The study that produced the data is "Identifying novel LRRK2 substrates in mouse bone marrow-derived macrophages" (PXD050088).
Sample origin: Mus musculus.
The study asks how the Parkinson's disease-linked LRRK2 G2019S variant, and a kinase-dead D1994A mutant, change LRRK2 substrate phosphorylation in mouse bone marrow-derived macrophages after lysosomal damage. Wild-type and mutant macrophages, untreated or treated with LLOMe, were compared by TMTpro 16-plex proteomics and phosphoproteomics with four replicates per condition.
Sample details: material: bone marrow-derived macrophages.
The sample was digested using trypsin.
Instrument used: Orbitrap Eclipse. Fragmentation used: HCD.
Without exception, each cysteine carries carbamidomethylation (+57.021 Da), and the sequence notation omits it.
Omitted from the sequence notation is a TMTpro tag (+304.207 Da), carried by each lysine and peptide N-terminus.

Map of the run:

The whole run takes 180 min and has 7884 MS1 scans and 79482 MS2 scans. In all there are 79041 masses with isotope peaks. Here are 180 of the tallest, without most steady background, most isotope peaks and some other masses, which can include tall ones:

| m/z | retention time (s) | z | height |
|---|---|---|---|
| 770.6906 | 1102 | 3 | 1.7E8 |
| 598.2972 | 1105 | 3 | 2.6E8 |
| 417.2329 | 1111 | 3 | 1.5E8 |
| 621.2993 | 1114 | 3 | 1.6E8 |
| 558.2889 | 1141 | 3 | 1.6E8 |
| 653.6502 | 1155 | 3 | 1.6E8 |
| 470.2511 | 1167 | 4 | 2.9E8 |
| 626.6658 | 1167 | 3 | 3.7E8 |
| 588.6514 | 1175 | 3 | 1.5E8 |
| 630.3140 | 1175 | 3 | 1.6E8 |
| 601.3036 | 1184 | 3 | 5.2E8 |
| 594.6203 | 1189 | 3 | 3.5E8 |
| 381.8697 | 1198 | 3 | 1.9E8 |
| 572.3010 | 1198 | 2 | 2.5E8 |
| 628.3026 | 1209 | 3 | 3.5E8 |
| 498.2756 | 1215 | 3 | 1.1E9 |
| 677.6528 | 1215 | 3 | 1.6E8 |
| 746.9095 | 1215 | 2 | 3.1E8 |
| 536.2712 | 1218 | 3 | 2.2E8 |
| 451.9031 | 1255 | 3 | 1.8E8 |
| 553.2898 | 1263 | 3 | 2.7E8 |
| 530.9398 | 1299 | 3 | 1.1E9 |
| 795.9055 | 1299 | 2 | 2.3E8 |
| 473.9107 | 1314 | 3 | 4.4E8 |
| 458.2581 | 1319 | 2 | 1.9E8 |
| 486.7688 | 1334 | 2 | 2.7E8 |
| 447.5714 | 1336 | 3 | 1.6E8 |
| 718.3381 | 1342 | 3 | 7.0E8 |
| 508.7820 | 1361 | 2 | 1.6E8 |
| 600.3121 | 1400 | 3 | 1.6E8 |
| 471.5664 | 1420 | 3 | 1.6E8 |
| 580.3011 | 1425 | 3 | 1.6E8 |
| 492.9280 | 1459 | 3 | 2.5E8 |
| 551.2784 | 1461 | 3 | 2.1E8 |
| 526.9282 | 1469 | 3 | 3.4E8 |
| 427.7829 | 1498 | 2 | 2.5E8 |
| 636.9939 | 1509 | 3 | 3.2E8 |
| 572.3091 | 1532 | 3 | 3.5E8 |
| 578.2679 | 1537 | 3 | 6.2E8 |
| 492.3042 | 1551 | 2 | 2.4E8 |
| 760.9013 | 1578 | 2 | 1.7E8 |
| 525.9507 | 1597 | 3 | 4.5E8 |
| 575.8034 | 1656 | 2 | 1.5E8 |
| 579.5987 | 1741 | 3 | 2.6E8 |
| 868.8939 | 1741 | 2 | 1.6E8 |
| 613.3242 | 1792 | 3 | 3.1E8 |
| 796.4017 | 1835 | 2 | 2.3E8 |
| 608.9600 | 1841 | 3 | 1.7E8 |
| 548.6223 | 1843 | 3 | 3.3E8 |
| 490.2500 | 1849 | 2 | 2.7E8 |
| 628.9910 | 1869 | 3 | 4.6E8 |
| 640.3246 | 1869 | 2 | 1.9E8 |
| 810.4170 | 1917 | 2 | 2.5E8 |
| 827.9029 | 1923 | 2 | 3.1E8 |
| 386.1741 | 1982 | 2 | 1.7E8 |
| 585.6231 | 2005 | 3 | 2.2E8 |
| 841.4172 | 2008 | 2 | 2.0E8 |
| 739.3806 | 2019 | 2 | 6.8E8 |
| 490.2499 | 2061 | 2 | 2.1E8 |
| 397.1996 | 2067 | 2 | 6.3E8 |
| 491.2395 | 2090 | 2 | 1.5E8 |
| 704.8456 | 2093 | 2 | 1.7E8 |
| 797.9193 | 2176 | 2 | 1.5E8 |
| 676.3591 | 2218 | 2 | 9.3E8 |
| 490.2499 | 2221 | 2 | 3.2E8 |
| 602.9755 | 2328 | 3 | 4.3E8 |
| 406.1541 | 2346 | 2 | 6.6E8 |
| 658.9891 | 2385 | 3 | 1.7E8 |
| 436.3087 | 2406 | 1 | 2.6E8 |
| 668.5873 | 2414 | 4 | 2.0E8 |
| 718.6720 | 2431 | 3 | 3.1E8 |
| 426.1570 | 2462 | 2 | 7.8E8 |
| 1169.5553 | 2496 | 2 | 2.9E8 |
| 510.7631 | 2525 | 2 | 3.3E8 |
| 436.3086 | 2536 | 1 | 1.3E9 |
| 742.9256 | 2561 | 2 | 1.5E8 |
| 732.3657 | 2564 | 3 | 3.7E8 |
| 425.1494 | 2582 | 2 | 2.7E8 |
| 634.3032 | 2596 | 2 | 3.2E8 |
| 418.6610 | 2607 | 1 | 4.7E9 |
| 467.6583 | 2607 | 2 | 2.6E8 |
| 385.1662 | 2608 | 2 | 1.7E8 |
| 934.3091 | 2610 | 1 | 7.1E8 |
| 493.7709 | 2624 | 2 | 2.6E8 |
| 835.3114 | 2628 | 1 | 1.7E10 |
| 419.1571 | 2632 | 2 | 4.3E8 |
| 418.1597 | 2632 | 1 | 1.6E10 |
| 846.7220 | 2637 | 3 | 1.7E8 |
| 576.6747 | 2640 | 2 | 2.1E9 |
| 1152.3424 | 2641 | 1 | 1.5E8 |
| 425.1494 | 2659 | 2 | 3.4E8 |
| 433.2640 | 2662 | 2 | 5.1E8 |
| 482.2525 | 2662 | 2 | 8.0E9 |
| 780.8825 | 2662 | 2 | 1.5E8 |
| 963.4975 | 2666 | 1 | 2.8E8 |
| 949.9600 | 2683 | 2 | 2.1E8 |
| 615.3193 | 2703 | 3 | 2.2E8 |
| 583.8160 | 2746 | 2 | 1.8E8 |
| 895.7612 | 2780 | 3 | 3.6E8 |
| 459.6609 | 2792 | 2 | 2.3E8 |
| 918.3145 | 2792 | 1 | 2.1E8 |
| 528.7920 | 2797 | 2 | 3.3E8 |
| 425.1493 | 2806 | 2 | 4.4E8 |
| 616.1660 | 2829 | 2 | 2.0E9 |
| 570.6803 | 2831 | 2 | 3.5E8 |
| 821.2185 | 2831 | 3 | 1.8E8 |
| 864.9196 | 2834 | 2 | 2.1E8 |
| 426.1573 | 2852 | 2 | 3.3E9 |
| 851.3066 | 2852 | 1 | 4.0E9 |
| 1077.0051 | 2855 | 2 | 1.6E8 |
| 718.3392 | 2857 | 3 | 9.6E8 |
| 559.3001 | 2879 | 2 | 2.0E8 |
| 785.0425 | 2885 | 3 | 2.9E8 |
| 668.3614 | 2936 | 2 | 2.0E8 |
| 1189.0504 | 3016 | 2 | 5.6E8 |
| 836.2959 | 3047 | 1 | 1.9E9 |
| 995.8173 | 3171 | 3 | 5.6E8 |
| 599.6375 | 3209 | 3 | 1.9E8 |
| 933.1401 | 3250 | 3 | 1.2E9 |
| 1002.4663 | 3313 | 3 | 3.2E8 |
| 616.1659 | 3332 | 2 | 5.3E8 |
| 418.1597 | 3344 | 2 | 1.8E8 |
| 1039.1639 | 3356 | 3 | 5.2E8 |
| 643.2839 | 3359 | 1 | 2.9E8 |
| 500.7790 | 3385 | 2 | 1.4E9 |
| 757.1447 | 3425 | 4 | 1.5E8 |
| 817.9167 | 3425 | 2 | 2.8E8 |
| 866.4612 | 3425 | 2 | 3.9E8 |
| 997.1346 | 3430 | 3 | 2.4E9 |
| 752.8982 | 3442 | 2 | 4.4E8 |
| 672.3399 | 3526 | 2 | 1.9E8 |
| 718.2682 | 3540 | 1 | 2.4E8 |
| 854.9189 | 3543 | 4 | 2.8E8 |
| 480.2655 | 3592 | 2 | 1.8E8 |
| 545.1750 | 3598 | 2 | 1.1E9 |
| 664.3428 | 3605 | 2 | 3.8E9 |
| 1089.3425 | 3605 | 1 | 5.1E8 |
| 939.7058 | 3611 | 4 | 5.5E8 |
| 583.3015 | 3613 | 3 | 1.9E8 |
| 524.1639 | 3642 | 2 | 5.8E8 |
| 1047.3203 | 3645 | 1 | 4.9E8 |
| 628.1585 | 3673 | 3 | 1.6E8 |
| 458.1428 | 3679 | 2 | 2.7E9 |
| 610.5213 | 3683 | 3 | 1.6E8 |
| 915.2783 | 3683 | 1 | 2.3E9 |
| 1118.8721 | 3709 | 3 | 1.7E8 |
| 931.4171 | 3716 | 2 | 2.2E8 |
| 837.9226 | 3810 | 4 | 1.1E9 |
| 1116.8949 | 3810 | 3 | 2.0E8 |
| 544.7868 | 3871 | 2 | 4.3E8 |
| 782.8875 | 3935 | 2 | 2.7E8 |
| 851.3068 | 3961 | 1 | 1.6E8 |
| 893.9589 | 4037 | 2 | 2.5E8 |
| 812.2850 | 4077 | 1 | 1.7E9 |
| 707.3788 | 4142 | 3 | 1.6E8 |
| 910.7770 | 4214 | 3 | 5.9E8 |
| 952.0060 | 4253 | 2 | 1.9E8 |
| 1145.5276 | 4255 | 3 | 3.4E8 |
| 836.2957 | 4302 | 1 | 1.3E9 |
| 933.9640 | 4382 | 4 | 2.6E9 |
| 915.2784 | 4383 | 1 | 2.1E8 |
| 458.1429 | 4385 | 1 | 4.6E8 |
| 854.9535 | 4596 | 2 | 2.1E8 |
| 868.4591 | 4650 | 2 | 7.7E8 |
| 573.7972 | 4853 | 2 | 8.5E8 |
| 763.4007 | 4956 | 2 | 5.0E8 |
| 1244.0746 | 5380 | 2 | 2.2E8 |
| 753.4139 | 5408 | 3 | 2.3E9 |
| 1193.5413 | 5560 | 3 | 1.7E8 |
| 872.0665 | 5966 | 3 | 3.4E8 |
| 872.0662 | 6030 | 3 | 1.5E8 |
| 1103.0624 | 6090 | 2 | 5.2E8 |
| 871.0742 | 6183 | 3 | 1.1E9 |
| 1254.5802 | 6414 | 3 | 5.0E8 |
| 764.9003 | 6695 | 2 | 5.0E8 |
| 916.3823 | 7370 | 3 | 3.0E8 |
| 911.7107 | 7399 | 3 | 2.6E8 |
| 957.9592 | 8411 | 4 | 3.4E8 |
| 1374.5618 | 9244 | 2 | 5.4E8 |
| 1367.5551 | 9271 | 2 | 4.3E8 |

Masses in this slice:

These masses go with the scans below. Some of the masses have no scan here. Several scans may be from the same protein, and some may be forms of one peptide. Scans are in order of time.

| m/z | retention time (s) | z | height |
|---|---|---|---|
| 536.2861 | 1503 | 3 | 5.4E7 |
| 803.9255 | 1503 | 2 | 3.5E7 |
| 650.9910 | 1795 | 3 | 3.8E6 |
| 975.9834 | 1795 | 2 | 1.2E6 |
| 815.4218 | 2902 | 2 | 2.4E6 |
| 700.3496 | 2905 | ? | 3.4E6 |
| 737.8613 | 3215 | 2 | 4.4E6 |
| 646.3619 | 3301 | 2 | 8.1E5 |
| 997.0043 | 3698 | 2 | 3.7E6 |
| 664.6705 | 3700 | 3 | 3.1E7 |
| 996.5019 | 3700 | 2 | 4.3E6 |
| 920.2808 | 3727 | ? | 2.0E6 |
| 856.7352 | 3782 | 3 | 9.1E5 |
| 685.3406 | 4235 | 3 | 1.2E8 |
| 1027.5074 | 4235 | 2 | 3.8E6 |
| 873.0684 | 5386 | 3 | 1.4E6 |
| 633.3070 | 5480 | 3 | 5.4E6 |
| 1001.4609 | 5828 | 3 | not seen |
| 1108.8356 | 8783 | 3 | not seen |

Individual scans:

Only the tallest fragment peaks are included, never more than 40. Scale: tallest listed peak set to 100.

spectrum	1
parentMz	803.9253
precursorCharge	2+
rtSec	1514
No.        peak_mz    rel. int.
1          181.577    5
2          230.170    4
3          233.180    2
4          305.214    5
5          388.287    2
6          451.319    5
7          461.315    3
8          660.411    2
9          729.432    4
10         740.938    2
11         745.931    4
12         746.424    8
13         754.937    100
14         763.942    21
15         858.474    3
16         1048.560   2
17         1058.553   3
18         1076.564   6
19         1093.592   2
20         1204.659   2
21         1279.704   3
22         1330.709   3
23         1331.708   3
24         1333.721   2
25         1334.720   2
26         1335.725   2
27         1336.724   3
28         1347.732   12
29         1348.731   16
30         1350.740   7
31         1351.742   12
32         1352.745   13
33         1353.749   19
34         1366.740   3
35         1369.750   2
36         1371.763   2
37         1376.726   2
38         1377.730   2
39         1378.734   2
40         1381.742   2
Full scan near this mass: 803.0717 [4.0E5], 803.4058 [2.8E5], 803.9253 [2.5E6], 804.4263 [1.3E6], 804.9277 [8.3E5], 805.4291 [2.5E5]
Interpreted peaks: y1 +K = 451.319, b1 +R = 461.315, b3 +AQ = 660.411, y7-H3PO4 = 1048.560, b4-H3PO4 = 729.432, b5-H3PO4 = 858.474, b7-H3PO4 = 1058.553, prec-H3PO4(2+) = 754.937, intact tag = 305.214
Top hit: RAQS[Phospho]EAEK
Estimated confidence: 99%
From: Moesin (Msn, P26041)

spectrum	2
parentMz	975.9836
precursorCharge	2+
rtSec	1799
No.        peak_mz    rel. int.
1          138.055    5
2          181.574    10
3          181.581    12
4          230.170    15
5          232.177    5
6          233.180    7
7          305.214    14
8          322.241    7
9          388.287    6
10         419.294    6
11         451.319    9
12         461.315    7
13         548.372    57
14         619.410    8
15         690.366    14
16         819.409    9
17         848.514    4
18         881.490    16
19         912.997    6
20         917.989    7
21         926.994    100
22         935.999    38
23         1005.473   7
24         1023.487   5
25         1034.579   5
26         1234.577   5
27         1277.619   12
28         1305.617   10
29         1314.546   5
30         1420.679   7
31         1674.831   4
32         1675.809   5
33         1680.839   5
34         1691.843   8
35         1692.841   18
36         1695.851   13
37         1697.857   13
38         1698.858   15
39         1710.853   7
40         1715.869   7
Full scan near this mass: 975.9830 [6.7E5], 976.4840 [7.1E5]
Interpreted peaks: y1 +K = 451.319, y2 +P = 548.372, y3 +A = 619.410, y6 +GAT = 848.514, y8 +GE = 1034.579, b1 +R = 461.315, b3-H3PO4 = 690.366, b4-H3PO4 = 819.409, b6-H3PO4 = 1005.473, b9-H3PO4 = 1234.577, b9-H2O = 1314.546, b10-H3PO4 = 1305.617, prec-H3PO4(2+) = 926.994, intact tag = 305.214
Top hit: RCS[Phospho]EGEGATAPK
Estimated confidence: 99%
From: Ubiquitin carboxyl-terminal hydrolase 36 (Usp36, B1AQJ2)

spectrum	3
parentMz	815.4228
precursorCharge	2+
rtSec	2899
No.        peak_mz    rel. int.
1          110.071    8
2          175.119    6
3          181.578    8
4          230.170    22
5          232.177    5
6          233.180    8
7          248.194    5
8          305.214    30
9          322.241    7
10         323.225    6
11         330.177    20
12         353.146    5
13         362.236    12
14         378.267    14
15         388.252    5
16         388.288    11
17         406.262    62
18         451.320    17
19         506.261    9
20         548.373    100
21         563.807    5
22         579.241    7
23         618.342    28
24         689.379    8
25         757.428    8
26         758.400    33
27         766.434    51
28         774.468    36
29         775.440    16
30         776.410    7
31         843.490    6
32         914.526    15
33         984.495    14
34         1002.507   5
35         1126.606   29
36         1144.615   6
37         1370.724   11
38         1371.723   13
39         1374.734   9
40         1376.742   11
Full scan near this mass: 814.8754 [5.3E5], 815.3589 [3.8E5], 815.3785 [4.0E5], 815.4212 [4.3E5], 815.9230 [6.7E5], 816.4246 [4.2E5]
Interpreted peaks: y1 +K = 451.320, y2 +P = 548.373, y4 +PE = 774.468, b1 +T = 406.262, b3 +PD = 618.342, b4 +A = 689.379, y5-H3PO4 = 843.490, y6-H3PO4 = 914.526, y8-H3PO4 = 1126.606, y8-H3PO4(2+) = 563.807, b5-H3PO4 = 758.400, b7-H3PO4 = 984.495, a1 = 378.267, prec-H3PO4(2+) = 766.434, intact tag = 305.214
Top hit: TPDAS[Phospho]PEPK
Estimated confidence: 99%
From: 26S proteasome non-ATPase regulatory subunit 1 (Psmd1, Q3TXS7)

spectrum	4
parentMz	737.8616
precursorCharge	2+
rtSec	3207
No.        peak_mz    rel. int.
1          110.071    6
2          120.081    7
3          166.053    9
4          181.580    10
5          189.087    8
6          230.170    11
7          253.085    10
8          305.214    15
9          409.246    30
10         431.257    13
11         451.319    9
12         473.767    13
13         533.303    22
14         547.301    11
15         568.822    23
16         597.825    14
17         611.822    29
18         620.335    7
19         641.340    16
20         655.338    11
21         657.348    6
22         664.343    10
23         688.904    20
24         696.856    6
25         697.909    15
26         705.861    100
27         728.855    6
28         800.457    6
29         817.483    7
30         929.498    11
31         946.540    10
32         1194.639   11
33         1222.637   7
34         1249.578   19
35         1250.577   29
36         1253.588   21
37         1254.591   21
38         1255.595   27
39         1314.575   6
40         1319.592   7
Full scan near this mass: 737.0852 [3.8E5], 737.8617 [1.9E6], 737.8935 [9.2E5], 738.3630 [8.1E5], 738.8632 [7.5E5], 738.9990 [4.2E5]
Interpreted peaks: y1 +M[Oxidation] = 166.053, y2 +S = 253.085, b4 = 817.483, b4(2+) = 409.246, b5(2+) +E = 473.767, b6(2+) +F = 547.301, b7 +E = 1222.637, b7(2+) = 611.822, b8(2+) +S = 655.338, y2-CH4SO = 189.087, b4-NH3 = 800.457, b5-NH3 = 929.498, a7 = 1194.639, prec-CH4SO(2+) = 705.861, prec-H2O(2+) = 728.855, immonium F = 120.081, intact tag = 305.214
Top hit: QRIDEFESM[Oxidation]
Estimated confidence: 99%
From: Moesin (Msn, P26041) (or a close relative)

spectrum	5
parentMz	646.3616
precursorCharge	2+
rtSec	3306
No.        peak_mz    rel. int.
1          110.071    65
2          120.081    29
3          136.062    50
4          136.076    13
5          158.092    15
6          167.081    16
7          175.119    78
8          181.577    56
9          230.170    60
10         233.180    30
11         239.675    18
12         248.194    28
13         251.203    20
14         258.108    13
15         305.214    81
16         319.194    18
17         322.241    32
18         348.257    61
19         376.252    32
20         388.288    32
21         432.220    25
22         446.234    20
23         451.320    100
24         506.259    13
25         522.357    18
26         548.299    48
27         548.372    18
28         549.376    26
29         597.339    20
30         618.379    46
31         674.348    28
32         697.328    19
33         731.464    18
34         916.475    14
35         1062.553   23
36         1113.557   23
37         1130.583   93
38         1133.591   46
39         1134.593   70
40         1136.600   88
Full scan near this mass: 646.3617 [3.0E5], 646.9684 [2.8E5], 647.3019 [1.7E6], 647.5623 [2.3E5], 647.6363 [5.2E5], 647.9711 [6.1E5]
Interpreted peaks: y1 +R = 175.119, y3 +QE = 432.220, y5 +LE = 674.348, y7 +LE = 916.475, b1 +A = 376.252, b3 +LE = 618.379, b4 +L = 731.464, y1-NH3 = 158.092, a1 = 348.257, intact tag = 305.214
Top hit: ALELEQER
Estimated confidence: 85%
From: Moesin (Msn, P26041) (or a close relative)

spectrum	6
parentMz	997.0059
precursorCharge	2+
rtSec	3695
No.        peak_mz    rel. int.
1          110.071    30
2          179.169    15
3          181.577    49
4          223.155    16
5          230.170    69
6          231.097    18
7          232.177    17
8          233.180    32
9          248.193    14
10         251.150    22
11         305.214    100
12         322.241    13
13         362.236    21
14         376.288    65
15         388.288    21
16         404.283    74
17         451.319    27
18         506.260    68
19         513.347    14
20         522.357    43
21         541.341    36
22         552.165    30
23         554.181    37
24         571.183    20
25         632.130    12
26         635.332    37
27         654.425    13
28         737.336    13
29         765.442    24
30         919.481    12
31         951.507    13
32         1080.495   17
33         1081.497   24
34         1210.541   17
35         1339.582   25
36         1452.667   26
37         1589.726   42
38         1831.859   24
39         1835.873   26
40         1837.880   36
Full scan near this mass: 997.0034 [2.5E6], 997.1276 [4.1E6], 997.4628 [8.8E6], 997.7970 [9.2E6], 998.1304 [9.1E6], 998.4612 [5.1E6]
Interpreted peaks: none made
Top hit: no reliable match

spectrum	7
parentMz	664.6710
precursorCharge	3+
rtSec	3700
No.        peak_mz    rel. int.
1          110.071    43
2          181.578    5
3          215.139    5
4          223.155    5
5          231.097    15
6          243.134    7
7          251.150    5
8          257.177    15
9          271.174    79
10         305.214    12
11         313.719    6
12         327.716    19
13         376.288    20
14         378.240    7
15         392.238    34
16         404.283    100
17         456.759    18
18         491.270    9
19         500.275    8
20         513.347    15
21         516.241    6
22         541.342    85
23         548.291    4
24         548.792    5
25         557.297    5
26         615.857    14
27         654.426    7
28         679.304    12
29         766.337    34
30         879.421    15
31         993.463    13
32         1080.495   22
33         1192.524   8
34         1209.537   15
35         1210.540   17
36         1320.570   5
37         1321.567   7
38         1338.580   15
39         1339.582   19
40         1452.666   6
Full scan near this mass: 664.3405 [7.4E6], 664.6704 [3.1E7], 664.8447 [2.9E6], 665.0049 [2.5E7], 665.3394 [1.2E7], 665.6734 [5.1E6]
Interpreted peaks: y7 = 1209.537, y8 +E = 1338.580, b1 +V = 404.283, b2 +H = 541.342, b2(2+) = 271.174, b3 +I = 654.426, b3(2+) = 327.716, b4(2+) +E = 392.238, y8-H2O = 1320.570, a1 = 376.288, a2 = 513.347, int(IE-CO) = 215.139, int(HI-CO) = 223.155, int(IE) = 243.134, int(HI) = 251.150, immonium H = 110.071, intact tag = 305.214, y7 M+1 = 1210.540, y8-H2O M+1 = 1321.567, y8 M+1 = 1339.582
Top hit: VHIEFT[Phospho]EGEDK
Estimated confidence: 90%
From: Vigilin (Hdlbp, Q8VDJ3)

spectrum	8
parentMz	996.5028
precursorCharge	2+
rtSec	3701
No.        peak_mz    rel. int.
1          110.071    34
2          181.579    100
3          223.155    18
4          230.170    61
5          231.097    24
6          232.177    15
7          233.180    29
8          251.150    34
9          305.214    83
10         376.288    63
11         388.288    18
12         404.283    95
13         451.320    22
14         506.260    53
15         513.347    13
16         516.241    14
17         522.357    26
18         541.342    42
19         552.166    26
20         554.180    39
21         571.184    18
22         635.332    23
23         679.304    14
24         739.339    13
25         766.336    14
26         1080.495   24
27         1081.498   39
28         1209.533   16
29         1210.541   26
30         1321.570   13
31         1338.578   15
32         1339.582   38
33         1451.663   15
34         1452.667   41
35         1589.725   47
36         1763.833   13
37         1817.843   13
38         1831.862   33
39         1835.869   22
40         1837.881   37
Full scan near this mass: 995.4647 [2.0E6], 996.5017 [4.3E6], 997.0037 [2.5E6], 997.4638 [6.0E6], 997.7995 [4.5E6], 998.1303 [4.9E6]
Same neutral mass as scan 7, at another charge and at about the same time. Recurring here: that scan's b1, b2, y7 and y8.
Interpreted peaks: y1 +K = 451.320, y7 = 1209.533, y8 +E = 1338.578, y9 +I = 1451.663, b1 +V = 404.283, b2 +H = 541.342, a1 = 376.288, a2 = 513.347, immonium H = 110.071, intact tag = 305.214
Top hit: VHIEFT[Phospho]EGEDK
Estimated confidence: 98%
From: Vigilin (Hdlbp, Q8VDJ3)

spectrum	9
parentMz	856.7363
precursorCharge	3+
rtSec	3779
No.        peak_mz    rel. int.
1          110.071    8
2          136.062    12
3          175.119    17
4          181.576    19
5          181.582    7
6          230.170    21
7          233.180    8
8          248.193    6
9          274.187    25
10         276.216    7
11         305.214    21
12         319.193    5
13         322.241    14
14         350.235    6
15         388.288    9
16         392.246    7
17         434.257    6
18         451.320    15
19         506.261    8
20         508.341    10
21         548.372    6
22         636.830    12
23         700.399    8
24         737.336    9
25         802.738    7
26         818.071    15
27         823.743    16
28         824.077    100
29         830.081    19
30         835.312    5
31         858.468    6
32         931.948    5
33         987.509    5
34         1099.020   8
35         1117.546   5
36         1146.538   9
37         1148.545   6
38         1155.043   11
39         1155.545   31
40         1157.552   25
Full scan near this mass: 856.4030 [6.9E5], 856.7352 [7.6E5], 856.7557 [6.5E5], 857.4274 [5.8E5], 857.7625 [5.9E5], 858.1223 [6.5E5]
Interpreted peaks: y1 +R = 175.119, y2 +V = 274.187, y6 = 700.399, y8 +AS = 858.468, y9 +E = 987.509, y11(2+) +RE = 636.830, b1 +S = 392.246, prec-H3PO4(3+) = 823.743, intact tag = 305.214, prec-H3PO4(3+) M+1 = 824.077
Top hit: SFS[Phospho]ASQSTDREEASPVTEVR at M+1
Estimated confidence: 45%
Lower-ranked matches: SFSAS[Phospho]QSTDREEASPVTEVR at M+1 (prob. 25%); SFSASQS[Phospho]TDREEASPVTEVR at M+1 (prob. 10%)
Same sequence; the site is what is uncertain.
From: Zinc finger and BTB domain containing 21 (Zbtb21, E9Q444), if the peptide is right

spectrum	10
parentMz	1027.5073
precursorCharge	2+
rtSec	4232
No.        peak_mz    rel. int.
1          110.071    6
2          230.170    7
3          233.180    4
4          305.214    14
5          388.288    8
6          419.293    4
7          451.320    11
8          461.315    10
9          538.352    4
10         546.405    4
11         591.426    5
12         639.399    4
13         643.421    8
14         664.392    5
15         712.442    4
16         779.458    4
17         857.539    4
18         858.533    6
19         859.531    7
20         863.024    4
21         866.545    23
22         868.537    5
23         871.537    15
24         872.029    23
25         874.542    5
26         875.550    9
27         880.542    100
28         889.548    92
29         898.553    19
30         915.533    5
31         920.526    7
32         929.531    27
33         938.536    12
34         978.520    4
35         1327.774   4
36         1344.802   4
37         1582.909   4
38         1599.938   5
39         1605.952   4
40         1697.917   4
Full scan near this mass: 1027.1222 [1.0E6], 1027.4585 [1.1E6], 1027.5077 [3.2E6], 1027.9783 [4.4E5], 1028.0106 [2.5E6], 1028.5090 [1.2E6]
Interpreted peaks: y1 +K = 451.320, y2 +S = 538.352, y3 +T = 639.399, b1 +R = 461.315, y5-H3PO4 = 779.458, b3-H3PO4 = 643.421, a2 = 546.405, prec-H3PO4(2+) = 978.520, intact tag = 305.214
Top hit: RLS[Phospho]S[Phospho]LRAS[Phospho]TSK
Estimated confidence: 80%
From: Small ribosomal subunit protein eS6 (Rps6, P62754), if the peptide is right

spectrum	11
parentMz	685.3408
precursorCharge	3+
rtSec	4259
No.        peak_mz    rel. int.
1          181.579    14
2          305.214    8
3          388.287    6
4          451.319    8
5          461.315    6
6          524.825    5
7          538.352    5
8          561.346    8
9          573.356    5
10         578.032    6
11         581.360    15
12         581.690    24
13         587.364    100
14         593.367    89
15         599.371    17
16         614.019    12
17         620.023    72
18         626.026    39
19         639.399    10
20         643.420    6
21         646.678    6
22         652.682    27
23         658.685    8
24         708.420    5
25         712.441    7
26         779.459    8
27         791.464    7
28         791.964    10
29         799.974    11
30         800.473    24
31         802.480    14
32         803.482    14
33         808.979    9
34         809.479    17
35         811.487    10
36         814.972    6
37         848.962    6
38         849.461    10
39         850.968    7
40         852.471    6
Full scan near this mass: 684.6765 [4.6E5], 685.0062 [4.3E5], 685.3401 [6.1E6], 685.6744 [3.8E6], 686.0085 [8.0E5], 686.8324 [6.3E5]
Interpreted peaks: y1 +K = 451.319, y2 +S = 538.352, y3 +T = 639.399, b1 +R = 461.315, y4-H3PO4 = 708.420, y5-H3PO4 = 779.459, y7-H3PO4(2+) = 524.825, b3-H3PO4 = 643.420, prec-H3PO4(3+) = 652.682, intact tag = 305.214
Top hit: RLS[Phospho]S[Phospho]LRAS[Phospho]TSK
Estimated confidence: 80%
From: Small ribosomal subunit protein eS6 (Rps6, P62754), if the peptide is right

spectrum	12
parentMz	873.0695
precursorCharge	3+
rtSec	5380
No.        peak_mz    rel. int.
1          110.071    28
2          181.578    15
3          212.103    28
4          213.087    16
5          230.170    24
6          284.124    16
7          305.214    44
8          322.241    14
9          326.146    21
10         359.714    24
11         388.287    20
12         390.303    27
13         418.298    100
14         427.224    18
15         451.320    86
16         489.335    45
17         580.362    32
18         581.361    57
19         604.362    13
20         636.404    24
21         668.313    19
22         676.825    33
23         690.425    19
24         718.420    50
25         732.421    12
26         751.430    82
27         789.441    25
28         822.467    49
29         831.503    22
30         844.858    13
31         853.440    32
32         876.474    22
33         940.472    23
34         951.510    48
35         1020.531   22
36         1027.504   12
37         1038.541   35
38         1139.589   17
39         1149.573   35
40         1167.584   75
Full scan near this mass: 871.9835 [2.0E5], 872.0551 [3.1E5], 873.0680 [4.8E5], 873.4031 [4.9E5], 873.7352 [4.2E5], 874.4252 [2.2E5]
Interpreted peaks: y1 +K = 451.320, y2 +E = 580.362, b1 +I = 418.298, b2 +A = 489.335, b3 +F = 636.404, b4 +D = 751.430, b5 +A = 822.467, b6 +E = 951.510, b7 +S = 1038.541, b8 +E = 1167.584, y5-H3PO4 = 853.440, y5-H3PO4(2+) = 427.224, y6-H3PO4 = 940.472, y7-H3PO4 = 1027.504, y10-H3PO4(2+) = 676.825, b7-H2O = 1020.531, b8-H2O = 1149.573, a1 = 390.303, a8 = 1139.589, int(PN) = 212.103, int(PNN) = 326.146, intact tag = 305.214
Top hit: IAFDAESEPNNSSGS[Phospho]M[Oxidation]EK
Estimated confidence: 95%
From: Engulfment and cell motility protein 1 (Elmo1, Q8BPU7)

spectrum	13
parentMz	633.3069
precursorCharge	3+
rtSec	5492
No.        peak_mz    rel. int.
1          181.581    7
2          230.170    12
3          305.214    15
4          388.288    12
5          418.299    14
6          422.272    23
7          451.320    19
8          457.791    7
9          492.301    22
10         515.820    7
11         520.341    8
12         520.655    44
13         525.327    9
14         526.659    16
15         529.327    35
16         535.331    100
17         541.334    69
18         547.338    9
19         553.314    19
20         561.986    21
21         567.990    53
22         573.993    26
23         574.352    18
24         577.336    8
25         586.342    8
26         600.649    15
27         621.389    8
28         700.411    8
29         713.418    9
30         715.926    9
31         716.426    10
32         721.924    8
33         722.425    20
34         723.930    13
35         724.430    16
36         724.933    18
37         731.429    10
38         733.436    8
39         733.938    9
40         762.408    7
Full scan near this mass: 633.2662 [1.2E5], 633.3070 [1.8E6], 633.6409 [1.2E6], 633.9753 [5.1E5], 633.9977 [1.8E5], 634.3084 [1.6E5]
Interpreted peaks: y1 +K = 451.320, b1 +L = 418.299, y2-H3PO4 = 520.341, y3-H3PO4 = 621.389, b3-H3PO4 = 574.352, b5-H3PO4(2+) = 422.272, b6-H3PO4(2+) = 457.791, prec-H3PO4(3+) = 600.649, intact tag = 305.214
Top hit: LSS[Phospho]LRAS[Phospho]TS[Phospho]K
Estimated confidence: 45%
Lower-ranked matches: LS[Phospho]SLRAS[Phospho]TS[Phospho]K (prob. 15%)
Same sequence; the site is what is uncertain.
From: Small ribosomal subunit protein eS6 (Rps6, P62754), if the peptide is right

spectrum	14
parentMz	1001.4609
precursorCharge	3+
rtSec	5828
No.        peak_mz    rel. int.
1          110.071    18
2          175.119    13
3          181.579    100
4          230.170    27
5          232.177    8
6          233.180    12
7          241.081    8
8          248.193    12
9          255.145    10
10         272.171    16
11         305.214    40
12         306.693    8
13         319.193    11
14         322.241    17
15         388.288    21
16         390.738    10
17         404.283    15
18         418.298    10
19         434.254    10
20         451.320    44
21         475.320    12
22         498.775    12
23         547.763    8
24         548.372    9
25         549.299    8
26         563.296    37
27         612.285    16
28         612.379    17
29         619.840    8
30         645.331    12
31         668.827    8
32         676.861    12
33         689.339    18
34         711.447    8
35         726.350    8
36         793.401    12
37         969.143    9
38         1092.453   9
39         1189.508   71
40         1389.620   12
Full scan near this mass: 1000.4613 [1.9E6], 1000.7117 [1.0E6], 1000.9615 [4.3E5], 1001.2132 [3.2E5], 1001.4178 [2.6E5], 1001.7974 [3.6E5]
Interpreted peaks: y1 +R = 175.119, y2 +P = 272.171, y6 = 689.339, y10 = 1092.453, y11 +P = 1189.508, y13 +SL = 1389.620, b1 +V = 404.283, b2 +A = 475.320, b3 +H = 612.379, b3(2+) = 306.693, b4 +V = 711.447, b7(2+) +S[Phospho]SE = 547.763, b8(2+) +E = 612.285, b9(2+) +L = 668.827, y2-NH3 = 255.145, b5-H3PO4(2+) = 390.738, b6-H3PO4(2+) = 434.254, b7-H3PO4(2+) = 498.775, b8-H3PO4(2+) = 563.296, b9-H3PO4(2+) = 619.840, b10-H3PO4(2+) = 676.861, immonium H = 110.071, intact tag = 305.214
Top hit: VAHVS[Phospho]SEELNYSLPGACDASCVPR
Estimated confidence: 90%
Lower-ranked matches: VAHVSS[Phospho]EELNYSLPGACDASCVPR (prob. 5%)
Same sequence; the site is what is uncertain.
From: Tyrosine-protein phosphatase non-receptor type 22 (Ptpn22, P29352)

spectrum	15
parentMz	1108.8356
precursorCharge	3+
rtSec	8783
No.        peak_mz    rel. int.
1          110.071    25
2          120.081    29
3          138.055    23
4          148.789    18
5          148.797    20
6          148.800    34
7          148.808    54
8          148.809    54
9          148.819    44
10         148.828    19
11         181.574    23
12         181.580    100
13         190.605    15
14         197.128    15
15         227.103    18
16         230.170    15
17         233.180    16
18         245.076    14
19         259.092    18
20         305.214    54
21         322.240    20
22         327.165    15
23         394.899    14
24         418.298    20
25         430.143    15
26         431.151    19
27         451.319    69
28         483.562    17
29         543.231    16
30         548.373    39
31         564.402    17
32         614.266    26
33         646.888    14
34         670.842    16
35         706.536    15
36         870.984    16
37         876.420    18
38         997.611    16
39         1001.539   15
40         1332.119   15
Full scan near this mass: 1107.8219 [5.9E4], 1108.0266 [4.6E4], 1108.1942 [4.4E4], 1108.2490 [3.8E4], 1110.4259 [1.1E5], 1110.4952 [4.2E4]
Interpreted peaks: none made
Top hit: unassigned

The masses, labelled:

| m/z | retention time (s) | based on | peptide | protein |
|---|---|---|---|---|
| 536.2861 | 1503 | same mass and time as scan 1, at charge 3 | RAQS[Phospho]EAEK | Msn |
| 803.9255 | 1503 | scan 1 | RAQS[Phospho]EAEK | Msn |
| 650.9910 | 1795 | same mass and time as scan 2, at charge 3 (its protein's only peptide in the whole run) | RCS[Phospho]EGEGATAPK | Usp36 (rests on one peptide) |
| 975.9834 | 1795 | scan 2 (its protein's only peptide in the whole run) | RCS[Phospho]EGEGATAPK | Usp36 (rests on one peptide) |
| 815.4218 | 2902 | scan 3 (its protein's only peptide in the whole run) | TPDAS[Phospho]PEPK | Psmd1 (rests on one peptide) |
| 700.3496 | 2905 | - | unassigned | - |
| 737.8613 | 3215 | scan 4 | QRIDEFESM[Oxidation] | Msn (or a close relative) |
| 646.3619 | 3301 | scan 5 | ALELEQER | Msn (or a close relative) |
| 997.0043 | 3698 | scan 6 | unassigned | - |
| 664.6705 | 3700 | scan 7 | VHIEFT[Phospho]EGEDK | Hdlbp |
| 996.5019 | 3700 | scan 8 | VHIEFT[Phospho]EGEDK | Hdlbp |
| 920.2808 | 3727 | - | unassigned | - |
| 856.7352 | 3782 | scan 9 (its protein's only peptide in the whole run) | SFS[Phospho]ASQSTDREEASPVTEVR at M+1 (only a guess) | Zbtb21, if the peptide is right (rests on one peptide) |
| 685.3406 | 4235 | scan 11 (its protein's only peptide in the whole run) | RLS[Phospho]S[Phospho]LRAS[Phospho]TSK (uncertain) | Rps6, if the peptide is right (rests on one peptide) |
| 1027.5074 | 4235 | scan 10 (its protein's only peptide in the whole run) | RLS[Phospho]S[Phospho]LRAS[Phospho]TSK (uncertain) | Rps6, if the peptide is right (rests on one peptide) |
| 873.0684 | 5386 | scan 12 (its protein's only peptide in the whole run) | IAFDAESEPNNSSGS[Phospho]M[Oxidation]EK | Elmo1 (rests on one peptide) |
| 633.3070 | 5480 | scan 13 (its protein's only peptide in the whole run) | LSS[Phospho]LRAS[Phospho]TS[Phospho]K (only a guess) | Rps6, if the peptide is right (rests on one peptide) |
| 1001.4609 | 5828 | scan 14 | VAHVS[Phospho]SEELNYSLPGACDASCVPR (site uncertain) | Ptpn22 |
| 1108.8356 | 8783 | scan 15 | unassigned | - |

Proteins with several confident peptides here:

- Scans 1, 4 and 5: 3 peptides of Moesin (Msn, P26041). These scans cover residues 372-379, 381-388 and 569-577 of its 577 residues. 2 of the peptides could also come from a close relative.